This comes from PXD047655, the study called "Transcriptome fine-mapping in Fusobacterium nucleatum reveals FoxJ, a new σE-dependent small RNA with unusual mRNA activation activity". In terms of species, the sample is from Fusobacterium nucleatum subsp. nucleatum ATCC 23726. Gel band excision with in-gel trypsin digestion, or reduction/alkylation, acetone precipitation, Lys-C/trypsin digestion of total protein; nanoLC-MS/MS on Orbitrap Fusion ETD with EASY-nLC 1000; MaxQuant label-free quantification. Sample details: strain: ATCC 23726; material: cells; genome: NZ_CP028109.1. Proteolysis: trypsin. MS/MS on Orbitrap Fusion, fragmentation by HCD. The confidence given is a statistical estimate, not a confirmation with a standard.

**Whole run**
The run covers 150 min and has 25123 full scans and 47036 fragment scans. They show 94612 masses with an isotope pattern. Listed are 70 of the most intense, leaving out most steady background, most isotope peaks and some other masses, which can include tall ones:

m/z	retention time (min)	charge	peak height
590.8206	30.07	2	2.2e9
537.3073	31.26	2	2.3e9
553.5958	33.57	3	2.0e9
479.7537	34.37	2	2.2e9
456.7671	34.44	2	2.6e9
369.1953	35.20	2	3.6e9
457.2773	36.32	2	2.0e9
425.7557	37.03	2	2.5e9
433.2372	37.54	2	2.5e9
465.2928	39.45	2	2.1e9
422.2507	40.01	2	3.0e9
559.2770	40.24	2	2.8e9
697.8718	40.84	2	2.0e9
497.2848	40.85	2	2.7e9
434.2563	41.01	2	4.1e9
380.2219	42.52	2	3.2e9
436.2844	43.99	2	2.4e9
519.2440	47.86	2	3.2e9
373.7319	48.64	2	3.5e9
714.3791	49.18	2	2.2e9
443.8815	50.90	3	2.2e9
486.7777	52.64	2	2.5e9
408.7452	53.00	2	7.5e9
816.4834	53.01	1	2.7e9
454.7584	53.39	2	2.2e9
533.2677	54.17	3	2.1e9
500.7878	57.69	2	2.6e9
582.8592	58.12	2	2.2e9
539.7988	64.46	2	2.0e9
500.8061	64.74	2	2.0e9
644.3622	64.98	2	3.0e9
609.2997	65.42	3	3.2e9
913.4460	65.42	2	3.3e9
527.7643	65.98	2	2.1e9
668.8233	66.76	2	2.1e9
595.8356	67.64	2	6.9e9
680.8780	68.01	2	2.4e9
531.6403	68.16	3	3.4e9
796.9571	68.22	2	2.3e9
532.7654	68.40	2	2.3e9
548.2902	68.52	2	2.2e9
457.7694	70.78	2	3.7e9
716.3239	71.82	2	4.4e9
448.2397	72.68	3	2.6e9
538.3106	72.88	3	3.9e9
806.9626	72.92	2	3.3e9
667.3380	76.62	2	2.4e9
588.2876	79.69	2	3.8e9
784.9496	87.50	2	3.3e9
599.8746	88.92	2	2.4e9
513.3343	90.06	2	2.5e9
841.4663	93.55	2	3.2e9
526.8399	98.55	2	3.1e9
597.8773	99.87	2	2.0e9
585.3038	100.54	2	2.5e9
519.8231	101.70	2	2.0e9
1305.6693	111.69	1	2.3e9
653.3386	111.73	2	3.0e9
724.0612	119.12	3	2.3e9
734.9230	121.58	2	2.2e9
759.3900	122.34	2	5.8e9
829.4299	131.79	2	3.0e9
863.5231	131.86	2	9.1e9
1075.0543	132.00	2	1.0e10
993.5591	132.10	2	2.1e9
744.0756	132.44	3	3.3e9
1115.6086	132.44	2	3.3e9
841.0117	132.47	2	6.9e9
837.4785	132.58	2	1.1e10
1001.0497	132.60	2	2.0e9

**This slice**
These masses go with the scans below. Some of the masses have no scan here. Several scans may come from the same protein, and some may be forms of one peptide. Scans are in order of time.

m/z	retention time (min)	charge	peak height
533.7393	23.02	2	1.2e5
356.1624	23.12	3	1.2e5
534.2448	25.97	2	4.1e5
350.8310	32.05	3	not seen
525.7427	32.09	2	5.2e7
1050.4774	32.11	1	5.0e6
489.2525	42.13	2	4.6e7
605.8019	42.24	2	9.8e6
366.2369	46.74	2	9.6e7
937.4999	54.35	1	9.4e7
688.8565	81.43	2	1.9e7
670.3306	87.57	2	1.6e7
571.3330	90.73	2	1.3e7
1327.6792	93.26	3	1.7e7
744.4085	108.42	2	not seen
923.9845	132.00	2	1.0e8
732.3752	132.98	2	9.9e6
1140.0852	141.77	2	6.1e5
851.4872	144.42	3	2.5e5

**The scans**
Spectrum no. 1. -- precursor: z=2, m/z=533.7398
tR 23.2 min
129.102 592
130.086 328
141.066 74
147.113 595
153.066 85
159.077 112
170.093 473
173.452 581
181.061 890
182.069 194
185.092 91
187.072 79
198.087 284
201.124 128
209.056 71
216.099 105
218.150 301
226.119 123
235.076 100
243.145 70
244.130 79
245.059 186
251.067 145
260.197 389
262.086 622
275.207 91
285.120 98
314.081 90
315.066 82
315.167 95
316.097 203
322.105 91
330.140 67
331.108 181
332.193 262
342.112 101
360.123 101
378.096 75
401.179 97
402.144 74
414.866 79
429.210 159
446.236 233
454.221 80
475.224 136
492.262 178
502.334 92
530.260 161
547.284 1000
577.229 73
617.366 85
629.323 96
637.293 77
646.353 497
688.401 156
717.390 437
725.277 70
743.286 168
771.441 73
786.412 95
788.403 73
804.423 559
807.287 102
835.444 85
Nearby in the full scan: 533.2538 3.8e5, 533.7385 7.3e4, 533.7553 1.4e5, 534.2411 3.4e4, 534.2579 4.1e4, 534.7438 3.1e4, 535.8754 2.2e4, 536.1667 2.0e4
Annotated peaks:
| m/z | ion |
|---|---|
| 147.113 | y1+ +K |
| 260.197 | y2+ +I |
| 637.293 | y5+ +M(+15.99)DD |
| 187.072 | b2+ +AD |
| 577.229 | b5+ +DKM(+15.99) |
| 807.287 | b7+ +DD |
| 129.102 | y1-H2O+ |
| 130.086 | y1-NH3+ |
| 743.286 | b7-CH4SO+ |
| 159.077 | a2+ |
Peptide call: ADDKM(+15.99)DDIK, probability 90%
Looks chimeric with: NM(+15.99)SAVTNNAK (2+), giving y2+ 218.150, b2+ 262.086, y3+ 332.193, y4+ 446.236, y5+ 547.284, y6+ 646.353, y7+ 717.390, y8+ 804.423

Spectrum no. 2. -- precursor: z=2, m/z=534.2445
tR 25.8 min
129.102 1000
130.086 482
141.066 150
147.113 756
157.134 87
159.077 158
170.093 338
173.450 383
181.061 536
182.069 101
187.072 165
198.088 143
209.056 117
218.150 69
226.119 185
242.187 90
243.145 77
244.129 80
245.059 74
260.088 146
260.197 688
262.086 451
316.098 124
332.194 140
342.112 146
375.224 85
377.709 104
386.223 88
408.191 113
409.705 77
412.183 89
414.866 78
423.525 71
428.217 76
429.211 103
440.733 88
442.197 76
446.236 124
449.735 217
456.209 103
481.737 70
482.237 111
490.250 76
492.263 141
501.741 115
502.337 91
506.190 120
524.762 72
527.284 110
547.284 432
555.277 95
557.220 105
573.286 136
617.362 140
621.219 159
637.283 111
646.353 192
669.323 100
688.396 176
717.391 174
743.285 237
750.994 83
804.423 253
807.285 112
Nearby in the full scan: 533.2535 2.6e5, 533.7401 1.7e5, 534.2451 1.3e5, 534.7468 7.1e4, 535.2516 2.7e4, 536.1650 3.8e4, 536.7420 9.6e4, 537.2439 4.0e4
Annotated peaks:
| m/z | ion |
|---|---|
| 147.113 | y1+ +K |
| 260.197 | y2+ +I |
| 375.224 | y3+ +D |
| 490.250 | y4+ +D |
| 637.283 | y5+ +M(+15.99) |
| 187.072 | b2+ +AD |
| 807.285 | b7+ |
| 129.102 | y1-H2O+ |
| 130.086 | y1-NH3+ |
| 242.187 | y2-H2O+ |
| 573.286 | y5-CH4SO+ |
| 412.183 | b4-H2O+ |
| 743.285 | b7-CH4SO+ |
| 159.077 | a2+ |
| 501.741 | precursor-CH4SO++ |
| 506.190 | int(DDKM(+15.99)) |
Peptide call: ADDKM(+15.99)DDIK isolated at M+1, probability 99%

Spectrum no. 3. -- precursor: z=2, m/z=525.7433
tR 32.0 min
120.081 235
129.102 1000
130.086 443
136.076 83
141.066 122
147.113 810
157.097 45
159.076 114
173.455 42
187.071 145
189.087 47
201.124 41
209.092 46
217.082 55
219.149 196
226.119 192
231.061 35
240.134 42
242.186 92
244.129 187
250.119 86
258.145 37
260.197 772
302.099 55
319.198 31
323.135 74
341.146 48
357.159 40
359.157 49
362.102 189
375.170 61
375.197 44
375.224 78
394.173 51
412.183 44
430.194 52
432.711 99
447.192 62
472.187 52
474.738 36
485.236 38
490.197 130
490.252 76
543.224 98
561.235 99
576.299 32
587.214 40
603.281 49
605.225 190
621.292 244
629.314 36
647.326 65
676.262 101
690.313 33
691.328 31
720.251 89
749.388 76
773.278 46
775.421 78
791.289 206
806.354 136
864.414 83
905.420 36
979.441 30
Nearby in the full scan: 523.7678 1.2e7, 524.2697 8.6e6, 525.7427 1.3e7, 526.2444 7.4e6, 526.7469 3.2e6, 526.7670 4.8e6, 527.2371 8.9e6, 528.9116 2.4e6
Against scan 1, this peptide measures about 15.99 Da lighter. Recurring here: that scan's b2+, y1+ and y2+. Shifted by that mass: that scan's b5+ to 561.235, b7+ to 791.289, y5+ to 621.292.
Annotated peaks:
| m/z | ion |
|---|---|
| 147.113 | y1+ +K |
| 260.197 | y2+ +I |
| 375.224 | y3+ +D |
| 490.252 | y4+ +D |
| 621.292 | y5+ +M |
| 749.388 | y6+ +K |
| 375.197 | y6++ |
| 864.414 | y7+ +D |
| 432.711 | y7++ |
| 979.441 | y8+ +D |
| 187.071 | b2+ +AD |
| 302.099 | b3+ +D |
| 430.194 | b4+ +K |
| 561.235 | b5+ +M |
| 676.262 | b6+ +D |
| 791.289 | b7+ +D |
| 129.102 | y1-H2O+ |
| 130.086 | y1-NH3+ |
| 242.186 | y2-H2O+ |
| 603.281 | y5-H2O+ |
| 412.183 | b4-H2O+ |
| 543.224 | b5-H2O+ |
| 773.278 | b7-H2O+ |
| 159.076 | a2+ |
| 231.061 | int(DD) |
| 244.129 | int(DK) |
| 359.157 | int(DDK) |
| 362.102 | int(MDD) |
| 375.170 | int(DKM) |
| 490.197 | int(DDKM) |
Peptide call: ADDKMDDIK, probability 99%

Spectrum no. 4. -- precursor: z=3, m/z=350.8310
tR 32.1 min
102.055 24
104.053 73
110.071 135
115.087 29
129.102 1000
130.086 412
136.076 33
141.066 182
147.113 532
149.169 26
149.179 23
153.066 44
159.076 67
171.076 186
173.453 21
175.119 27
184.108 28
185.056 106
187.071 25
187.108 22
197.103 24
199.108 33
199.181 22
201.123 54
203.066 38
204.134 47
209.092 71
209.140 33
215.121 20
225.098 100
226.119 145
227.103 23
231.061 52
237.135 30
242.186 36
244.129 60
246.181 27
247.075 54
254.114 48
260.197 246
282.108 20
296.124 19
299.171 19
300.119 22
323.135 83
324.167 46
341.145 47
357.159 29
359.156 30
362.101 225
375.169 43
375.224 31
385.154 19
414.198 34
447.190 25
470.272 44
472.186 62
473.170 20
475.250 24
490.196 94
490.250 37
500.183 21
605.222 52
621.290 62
The same neutral mass as scan 3, in a different charge state and at about the same time. Shared peaks include that scan's b2+, y1+, y2+, y3+, y4+ and y5+.
Annotated peaks:
| m/z | ion |
|---|---|
| 147.113 | y1+ +K |
| 260.197 | y2+ +I |
| 375.224 | y3+ +D |
| 490.250 | y4+ +D |
| 621.290 | y5+ +M |
| 187.071 | b2+ +AD |
| 129.102 | y1-H2O+ |
| 130.086 | y1-NH3+ |
| 242.186 | y2-H2O+ |
| 159.076 | a2+ |
| 359.156 | int(DDK) |
| 362.101 | int(MDD) |
| 375.169 | int(DKM) |
| 490.196 | int(DDKM) |
| 104.053 | Imm-M |
Peptide call: ADDKMDDIK, probability 99%

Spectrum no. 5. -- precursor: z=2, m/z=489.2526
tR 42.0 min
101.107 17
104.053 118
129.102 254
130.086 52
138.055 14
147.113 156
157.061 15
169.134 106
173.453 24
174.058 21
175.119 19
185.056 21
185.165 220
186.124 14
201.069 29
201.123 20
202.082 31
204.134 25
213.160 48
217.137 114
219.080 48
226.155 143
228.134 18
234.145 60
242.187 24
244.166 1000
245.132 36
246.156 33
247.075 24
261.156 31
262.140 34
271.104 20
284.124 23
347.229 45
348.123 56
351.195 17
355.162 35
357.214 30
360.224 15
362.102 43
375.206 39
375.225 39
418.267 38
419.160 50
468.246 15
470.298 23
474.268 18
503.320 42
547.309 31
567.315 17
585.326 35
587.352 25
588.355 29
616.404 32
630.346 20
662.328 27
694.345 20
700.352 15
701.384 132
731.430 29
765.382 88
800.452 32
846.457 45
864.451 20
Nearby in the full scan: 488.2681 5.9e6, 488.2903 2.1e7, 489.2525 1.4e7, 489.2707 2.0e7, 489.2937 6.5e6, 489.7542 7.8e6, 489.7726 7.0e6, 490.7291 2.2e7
Annotated peaks:
| m/z | ion |
|---|---|
| 147.113 | y1+ +K |
| 262.140 | y2+ +D |
| 375.225 | y3+ +L |
| 503.320 | y4+ +K |
| 616.404 | y5+ +I |
| 731.430 | y6+ +D |
| 846.457 | y7+ +D |
| 247.075 | b2+ +MD |
| 362.102 | b3+ +D |
| 129.102 | y1-H2O+ |
| 130.086 | y1-NH3+ |
| 357.214 | y3-H2O+ |
| 219.080 | a2+ |
| 101.107 | Imm-K |
| 104.053 | Imm-M |
Peptide call: MDDIKLDK, probability 99%
Looks chimeric with: SNSVINVGGK (2+), giving b2+ 202.082, y2+ 204.134, y3+ 261.156, y4+ 360.224, y5+ 474.268, y6+ 587.352

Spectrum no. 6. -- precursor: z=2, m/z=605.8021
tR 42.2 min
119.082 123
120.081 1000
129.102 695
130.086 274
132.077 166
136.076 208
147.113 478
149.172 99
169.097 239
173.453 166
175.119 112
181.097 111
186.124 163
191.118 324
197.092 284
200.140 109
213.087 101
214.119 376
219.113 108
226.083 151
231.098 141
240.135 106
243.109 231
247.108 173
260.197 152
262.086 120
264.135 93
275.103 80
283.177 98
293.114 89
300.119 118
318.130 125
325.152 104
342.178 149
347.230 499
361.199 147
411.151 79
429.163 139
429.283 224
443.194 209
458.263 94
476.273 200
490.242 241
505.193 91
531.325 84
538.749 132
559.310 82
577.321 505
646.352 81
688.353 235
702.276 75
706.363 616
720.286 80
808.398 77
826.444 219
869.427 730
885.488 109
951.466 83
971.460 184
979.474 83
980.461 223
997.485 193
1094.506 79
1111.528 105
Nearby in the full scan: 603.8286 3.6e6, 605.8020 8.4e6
Annotated peaks:
| m/z | ion |
|---|---|
| 147.113 | y1+ +K |
| 260.197 | y2+ +I |
| 347.230 | y3+ +S |
| 476.273 | y4+ +E |
| 577.321 | y5+ +T |
| 706.363 | y6+ +E |
| 869.427 | y7+ +Y |
| 997.485 | y8+ +Q |
| 1111.528 | y9+ +N |
| 214.119 | b2+ +VN |
| 342.178 | b3+ +Q |
| 129.102 | y1-H2O+ |
| 130.086 | y1-NH3+ |
| 458.263 | y4-H2O+ |
| 559.310 | y5-H2O+ |
| 688.353 | y6-H2O+ |
| 979.474 | y8-H2O+ |
| 980.461 | y8-NH3+ |
| 490.242 | y8-H2O++ |
| 1094.506 | y9-NH3+ |
| 197.092 | b2-NH3+ |
| 325.152 | b3-NH3+ |
| 186.124 | a2+ |
| 213.087 | int(ET-H2O) |
| 231.098 | int(ET) |
| 243.109 | int(NQ) |
| 275.103 | int(YE-H2O) |
| 293.114 | int(YE) |
| 300.119 | int(TES-H2O) |
| 318.130 | int(TES) |
| 136.076 | Imm-Y |
Peptide call: VNQYETESIK, probability 99%

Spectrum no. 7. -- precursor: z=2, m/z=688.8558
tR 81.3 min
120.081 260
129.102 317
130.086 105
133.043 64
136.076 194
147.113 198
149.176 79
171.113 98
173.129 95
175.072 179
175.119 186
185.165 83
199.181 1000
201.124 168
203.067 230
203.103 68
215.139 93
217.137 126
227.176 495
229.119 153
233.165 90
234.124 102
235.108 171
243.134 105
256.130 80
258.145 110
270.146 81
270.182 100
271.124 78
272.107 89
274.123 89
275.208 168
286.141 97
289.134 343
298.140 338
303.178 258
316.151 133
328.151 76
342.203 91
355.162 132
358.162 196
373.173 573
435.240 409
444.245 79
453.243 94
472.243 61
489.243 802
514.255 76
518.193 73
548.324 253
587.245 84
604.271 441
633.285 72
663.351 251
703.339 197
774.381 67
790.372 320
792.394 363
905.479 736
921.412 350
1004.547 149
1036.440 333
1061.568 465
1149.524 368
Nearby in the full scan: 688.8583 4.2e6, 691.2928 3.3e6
Annotated peaks:
| m/z | ion |
|---|---|
| 147.113 | y1+ +K |
| 275.208 | y2+ +K |
| 435.240 | y3+ +C(+57.02) |
| 548.324 | y4+ +I |
| 663.351 | y5+ +D |
| 792.394 | y6+ +E |
| 905.479 | y7+ +L |
| 453.243 | y7++ |
| 1004.547 | y8+ +V |
| 1061.568 | y9+ +G |
| 203.067 | b2+ +DS |
| 316.151 | b3+ +L |
| 373.173 | b4+ +G |
| 472.243 | b5+ +V |
| 129.102 | y1-H2O+ |
| 130.086 | y1-NH3+ |
| 774.381 | y6-H2O+ |
| 298.140 | b3-H2O+ |
| 355.162 | b4-H2O+ |
| 175.072 | a2+ |
| 444.245 | a5+ |
| 258.145 | int(SLG) |
| 270.182 | int(LGV) |
| 342.203 | int(VLE) |
| 358.162 | int(LED) |
| 518.193 | int(EDIC(+57.02)) |
| 133.043 | Imm-C(cam) |
Peptide call: DSLGVLEDIC(+57.02)KK, probability 99%

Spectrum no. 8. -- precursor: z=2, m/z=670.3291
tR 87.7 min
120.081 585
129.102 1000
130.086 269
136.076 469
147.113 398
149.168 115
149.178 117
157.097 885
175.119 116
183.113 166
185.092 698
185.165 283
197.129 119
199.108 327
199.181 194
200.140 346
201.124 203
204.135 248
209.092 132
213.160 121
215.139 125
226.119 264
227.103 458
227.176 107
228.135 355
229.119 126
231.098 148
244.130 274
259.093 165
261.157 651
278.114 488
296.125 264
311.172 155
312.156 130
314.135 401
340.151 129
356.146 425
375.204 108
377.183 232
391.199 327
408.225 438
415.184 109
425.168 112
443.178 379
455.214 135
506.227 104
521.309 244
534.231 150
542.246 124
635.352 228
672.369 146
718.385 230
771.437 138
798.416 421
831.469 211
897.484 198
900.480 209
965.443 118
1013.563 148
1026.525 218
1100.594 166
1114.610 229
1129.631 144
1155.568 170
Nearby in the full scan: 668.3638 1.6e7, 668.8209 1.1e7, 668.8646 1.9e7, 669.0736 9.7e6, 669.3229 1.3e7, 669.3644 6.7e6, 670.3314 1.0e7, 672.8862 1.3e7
Annotated peaks:
| m/z | ion |
|---|---|
| 147.113 | y1+ +K |
| 261.157 | y2+ +N |
| 408.225 | y3+ +F |
| 521.309 | y4+ +L |
| 635.352 | y5+ +N |
| 798.416 | y6+ +Y |
| 897.484 | y7+ +V |
| 1026.525 | y8+ +E |
| 1155.568 | y9+ +E |
| 185.092 | b2+ +SP |
| 314.135 | b3+ +E |
| 443.178 | b4+ +E |
| 542.246 | b5+ +V |
| 129.102 | y1-H2O+ |
| 130.086 | y1-NH3+ |
| 244.130 | y2-NH3+ |
| 391.199 | y3-NH3+ |
| 296.125 | b3-H2O+ |
| 425.168 | b4-H2O+ |
| 157.097 | a2+ |
| 415.184 | a4+ |
| 199.108 | int(PE-CO) |
| 200.140 | int(NL-CO) |
| 201.124 | int(EV-CO) |
| 209.092 | int(PE-H2O) |
| 227.103 | int(PE) |
| 228.135 | int(NL) |
| 229.119 | int(EV) |
| 231.098 | int(EE-CO) |
| 259.093 | int(EE) |
| 278.114 | int(YN) |
| 356.146 | int(PEE) |
| 375.204 | int(NLF) |
| 377.183 | int(VYN) |
| 455.214 | int(PEEV) |
| 506.227 | int(EVYN) |
| 120.081 | Imm-F |
| 136.076 | Imm-Y |
Peptide call: SPEEVYNLFNK, probability 99%

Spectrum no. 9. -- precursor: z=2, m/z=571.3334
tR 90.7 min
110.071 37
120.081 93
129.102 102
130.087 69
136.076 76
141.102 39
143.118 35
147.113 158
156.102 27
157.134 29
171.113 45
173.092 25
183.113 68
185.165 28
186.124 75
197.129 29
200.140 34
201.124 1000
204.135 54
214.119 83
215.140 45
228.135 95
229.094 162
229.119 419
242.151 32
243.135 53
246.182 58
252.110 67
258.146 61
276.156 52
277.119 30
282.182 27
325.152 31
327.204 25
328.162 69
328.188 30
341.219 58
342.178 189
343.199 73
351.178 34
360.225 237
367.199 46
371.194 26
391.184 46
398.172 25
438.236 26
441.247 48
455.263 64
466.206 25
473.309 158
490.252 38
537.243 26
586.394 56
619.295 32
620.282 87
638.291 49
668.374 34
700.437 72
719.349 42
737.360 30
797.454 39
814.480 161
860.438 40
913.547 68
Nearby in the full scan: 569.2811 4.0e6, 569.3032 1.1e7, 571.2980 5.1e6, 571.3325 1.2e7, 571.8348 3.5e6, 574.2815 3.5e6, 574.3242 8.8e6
Annotated peaks:
| m/z | ion |
|---|---|
| 147.113 | y1+ +K |
| 246.182 | y2+ +V |
| 360.225 | y3+ +N |
| 473.309 | y4+ +I |
| 586.394 | y5+ +L |
| 700.437 | y6+ +N |
| 814.480 | y7+ +N |
| 913.547 | y8+ +V |
| 229.119 | b2+ +DL |
| 328.188 | b3+ +V |
| 129.102 | y1-H2O+ |
| 130.087 | y1-NH3+ |
| 343.199 | y3-NH3+ |
| 797.454 | y7-NH3+ |
| 201.124 | a2+ |
| 186.124 | int(VN-CO) |
| 200.140 | int(NL-CO) |
| 214.119 | int(VN) |
| 228.135 | int(NL) |
| 229.094 | int(NN) |
| 327.204 | int(LVN) |
| 328.162 | int(VNN) |
| 341.219 | int(NLI) |
| 342.178 | int(NNL) |
| 441.247 | int(LVNN) |
| 455.263 | int(NNLI) |
Peptide call: DLVNNLINVK, probability 99%
Looks chimeric with: GGHVDATVLGALEVDEK (3+), giving b3+ 252.110, y2+ 276.156, b4+ 351.178, y3+ 391.184, b5+ 466.206, y4+ 490.252, b6+ 537.243, y5+ 619.295, b7+ 638.291, b8+ 737.360, y8+ 860.438

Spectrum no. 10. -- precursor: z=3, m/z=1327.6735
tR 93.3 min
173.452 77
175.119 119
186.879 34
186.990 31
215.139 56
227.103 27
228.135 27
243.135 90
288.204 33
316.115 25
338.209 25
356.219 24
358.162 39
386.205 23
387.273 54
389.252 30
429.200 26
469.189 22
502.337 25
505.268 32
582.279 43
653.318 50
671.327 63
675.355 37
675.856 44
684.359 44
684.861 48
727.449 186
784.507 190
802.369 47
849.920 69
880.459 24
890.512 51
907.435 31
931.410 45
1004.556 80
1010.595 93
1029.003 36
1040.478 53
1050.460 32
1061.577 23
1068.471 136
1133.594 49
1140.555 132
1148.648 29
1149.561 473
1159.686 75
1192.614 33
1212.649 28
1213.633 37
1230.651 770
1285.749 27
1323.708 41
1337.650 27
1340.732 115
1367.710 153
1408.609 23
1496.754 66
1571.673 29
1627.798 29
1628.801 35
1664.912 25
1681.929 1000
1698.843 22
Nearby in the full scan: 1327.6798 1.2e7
Annotated peaks:
| m/z | ion |
|---|---|
| 175.119 | y1+ +R |
| 1496.754 | y13+ |
| 243.135 | b2+ +EI |
| 356.219 | b3+ +L |
| 338.209 | b3-H2O+ |
| 215.139 | a2+ |
Peptide call: EILEIEDVDFVIDNKNK(+57.02)SNIVNFVGAIEDISFER, probability 15%; or EILEIEDVDFVIDNK(+57.02)NKSNIVNFVGAIEDISFER, probability 15%
These differ only in where the modification sits.

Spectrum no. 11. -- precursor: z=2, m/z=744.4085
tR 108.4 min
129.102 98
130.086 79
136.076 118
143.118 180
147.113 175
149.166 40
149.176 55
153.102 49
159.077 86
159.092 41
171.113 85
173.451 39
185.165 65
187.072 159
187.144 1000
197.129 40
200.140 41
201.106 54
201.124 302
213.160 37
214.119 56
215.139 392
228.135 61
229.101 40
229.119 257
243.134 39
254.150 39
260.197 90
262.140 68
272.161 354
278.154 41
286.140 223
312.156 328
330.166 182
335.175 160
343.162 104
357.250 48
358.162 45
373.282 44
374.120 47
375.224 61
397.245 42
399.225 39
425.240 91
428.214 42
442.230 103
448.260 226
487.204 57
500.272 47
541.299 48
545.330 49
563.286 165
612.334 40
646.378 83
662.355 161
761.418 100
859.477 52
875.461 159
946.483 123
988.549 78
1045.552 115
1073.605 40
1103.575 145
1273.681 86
Annotated peaks:
| m/z | ion |
|---|---|
| 147.113 | y1+ +K |
| 278.154 | y2+ +M |
| 335.175 | y3+ +G |
| 448.260 | y4+ +I |
| 563.286 | y5+ +D |
| 662.355 | y6+ +V |
| 761.418 | y7+ +V |
| 875.461 | y8+ +N |
| 988.549 | y9+ +L |
| 1103.575 | y10+ +D |
| 1273.681 | y12+ +GI |
| 215.139 | b2+ +TL |
| 272.161 | b3+ +G |
| 500.272 | b5+ +ID |
| 129.102 | y1-H2O+ |
| 130.086 | y1-NH3+ |
| 197.129 | b2-H2O+ |
| 254.150 | b3-H2O+ |
| 187.144 | a2+ |
| 143.118 | int(LG-CO) |
| 171.113 | int(LG) |
| 200.140 | int(LN-CO) |
| 201.124 | int(ID-CO) |
| 214.119 | int(NV) |
| 228.135 | int(LN) |
| 229.119 | int(ID) |
| 286.140 | int(GID) |
| 343.162 | int(DLN) |
| 399.225 | int(LGID) |
| 428.214 | int(NVVD) |
| 442.230 | int(DLNV) |
Peptide call: TLGIDLNVVDIGMK, probability 99%

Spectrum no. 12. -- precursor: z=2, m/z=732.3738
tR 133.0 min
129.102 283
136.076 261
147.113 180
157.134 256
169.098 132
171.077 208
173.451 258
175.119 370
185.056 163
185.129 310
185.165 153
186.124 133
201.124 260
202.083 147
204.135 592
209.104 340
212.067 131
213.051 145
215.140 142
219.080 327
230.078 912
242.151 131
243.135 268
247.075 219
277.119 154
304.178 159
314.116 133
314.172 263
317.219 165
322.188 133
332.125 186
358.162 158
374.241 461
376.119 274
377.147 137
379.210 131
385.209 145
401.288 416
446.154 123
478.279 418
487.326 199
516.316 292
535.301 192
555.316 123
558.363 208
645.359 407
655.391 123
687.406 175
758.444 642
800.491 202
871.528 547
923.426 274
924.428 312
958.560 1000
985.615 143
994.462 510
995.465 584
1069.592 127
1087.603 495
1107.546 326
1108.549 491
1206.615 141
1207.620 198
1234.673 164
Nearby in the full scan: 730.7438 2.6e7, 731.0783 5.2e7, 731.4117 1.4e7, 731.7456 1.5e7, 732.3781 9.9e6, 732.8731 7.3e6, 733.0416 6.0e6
Annotated peaks:
| m/z | ion |
|---|---|
| 175.119 | y1+ +R |
| 401.288 | y3+ +IL |
| 516.316 | y4+ +D |
| 645.359 | y5+ +E |
| 758.444 | y6+ +L |
| 871.528 | y7+ +L |
| 958.560 | y8+ +S |
| 1087.603 | y9+ +E |
| 1234.673 | y10+ +F |
| 230.078 | b2+ +DN |
| 377.147 | b3+ +F |
| 1069.592 | y9-H2O+ |
| 535.301 | y9-H2O++ |
| 212.067 | b2-H2O+ |
| 213.051 | b2-NH3+ |
| 202.083 | a2+ |
| 358.162 | int(LED) |
Peptide call: DNFESLLEDILR, probability 99%

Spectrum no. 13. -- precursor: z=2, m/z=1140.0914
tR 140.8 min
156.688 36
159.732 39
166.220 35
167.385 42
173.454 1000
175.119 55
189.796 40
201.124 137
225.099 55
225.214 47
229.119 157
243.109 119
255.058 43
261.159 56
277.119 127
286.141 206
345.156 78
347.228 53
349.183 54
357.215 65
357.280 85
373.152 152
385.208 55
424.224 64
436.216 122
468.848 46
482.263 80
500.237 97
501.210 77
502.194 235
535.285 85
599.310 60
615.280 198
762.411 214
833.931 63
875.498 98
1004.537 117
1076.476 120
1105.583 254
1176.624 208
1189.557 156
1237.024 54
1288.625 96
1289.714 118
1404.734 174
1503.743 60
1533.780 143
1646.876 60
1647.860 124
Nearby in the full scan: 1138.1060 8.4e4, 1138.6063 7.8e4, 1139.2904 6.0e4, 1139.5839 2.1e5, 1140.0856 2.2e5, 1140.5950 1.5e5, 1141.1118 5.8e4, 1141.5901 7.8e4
Annotated peaks: -
Peptide call: unknown
Part of the spectrum fits: QNFELLEDLATEIGGIVSSSR (2+), giving y1+ 175.119, b2+ 243.109, y3+ 349.183, y4+ 436.216, y5+ 535.285, y8+ 762.411, y9+ 875.498, y10+ 1004.537, y11+ 1105.583, y12+ 1176.624, y13+ 1289.714, y14+ 1404.734, y15+ 1533.780

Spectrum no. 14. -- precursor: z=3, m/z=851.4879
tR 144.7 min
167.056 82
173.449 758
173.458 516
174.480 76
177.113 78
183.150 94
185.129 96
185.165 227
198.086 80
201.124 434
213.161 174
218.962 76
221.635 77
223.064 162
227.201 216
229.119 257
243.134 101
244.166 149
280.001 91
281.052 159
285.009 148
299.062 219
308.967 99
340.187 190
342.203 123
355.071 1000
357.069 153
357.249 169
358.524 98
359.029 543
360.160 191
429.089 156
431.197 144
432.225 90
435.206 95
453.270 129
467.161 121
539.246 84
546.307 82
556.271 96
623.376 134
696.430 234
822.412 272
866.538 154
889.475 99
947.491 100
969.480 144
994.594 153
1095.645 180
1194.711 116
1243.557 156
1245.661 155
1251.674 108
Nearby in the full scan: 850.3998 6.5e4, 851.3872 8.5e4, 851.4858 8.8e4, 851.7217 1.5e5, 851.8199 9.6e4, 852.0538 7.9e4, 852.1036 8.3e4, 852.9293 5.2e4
Annotated peaks: -
Peptide call: not identified

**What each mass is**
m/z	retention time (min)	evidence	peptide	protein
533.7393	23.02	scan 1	ADDKM(+15.99)DDIK	efp
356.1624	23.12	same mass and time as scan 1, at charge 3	ADDKM(+15.99)DDIK	efp
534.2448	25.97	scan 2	ADDKM(+15.99)DDIK isolated at M+1	efp
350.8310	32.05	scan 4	ADDKMDDIK	efp
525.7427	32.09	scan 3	ADDKMDDIK	efp
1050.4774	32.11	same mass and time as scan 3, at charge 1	ADDKMDDIK	efp
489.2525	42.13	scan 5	MDDIKLDK	efp
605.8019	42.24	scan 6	VNQYETESIK	yqeV
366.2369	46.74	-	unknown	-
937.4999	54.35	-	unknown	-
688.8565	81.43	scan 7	DSLGVLEDIC(+57.02)KK	cobT
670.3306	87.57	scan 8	SPEEVYNLFNK	cobT
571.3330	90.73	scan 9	DLVNNLINVK	yqeV
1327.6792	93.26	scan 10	EILEIEDVDFVIDNKNK(+57.02)SNIVNFVGAIEDISFER (only a guess)	yqeV, if the peptide is right
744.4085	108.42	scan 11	TLGIDLNVVDIGMK	cobT
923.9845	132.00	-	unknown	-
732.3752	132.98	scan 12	DNFESLLEDILR	yqeV
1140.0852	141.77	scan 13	unknown	-
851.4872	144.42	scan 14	unknown	-

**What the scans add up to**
- Scans 1, 2, 3, 4 and 5: 2 peptides of Elongation factor P (efp, Q8R5X5). These scans cover residues 56-67 of its 187 residues.
- Scans 6, 9 and 12: 3 peptides of tRNA methylthiotransferase YqeV (yqeV, D5RD62). These scans cover residues 16-25, 213-224 and 411-420 of its 435 residues. Scan 10 may belong here too.
- Scans 7, 8 and 11: 3 peptides of Nicotinate-nucleotide--dimethylbenzimidazole phosphoribosyltransferase (cobT, Q8RF14). These scans cover residues 37-48, 107-120 and 344-354 of its 354 residues.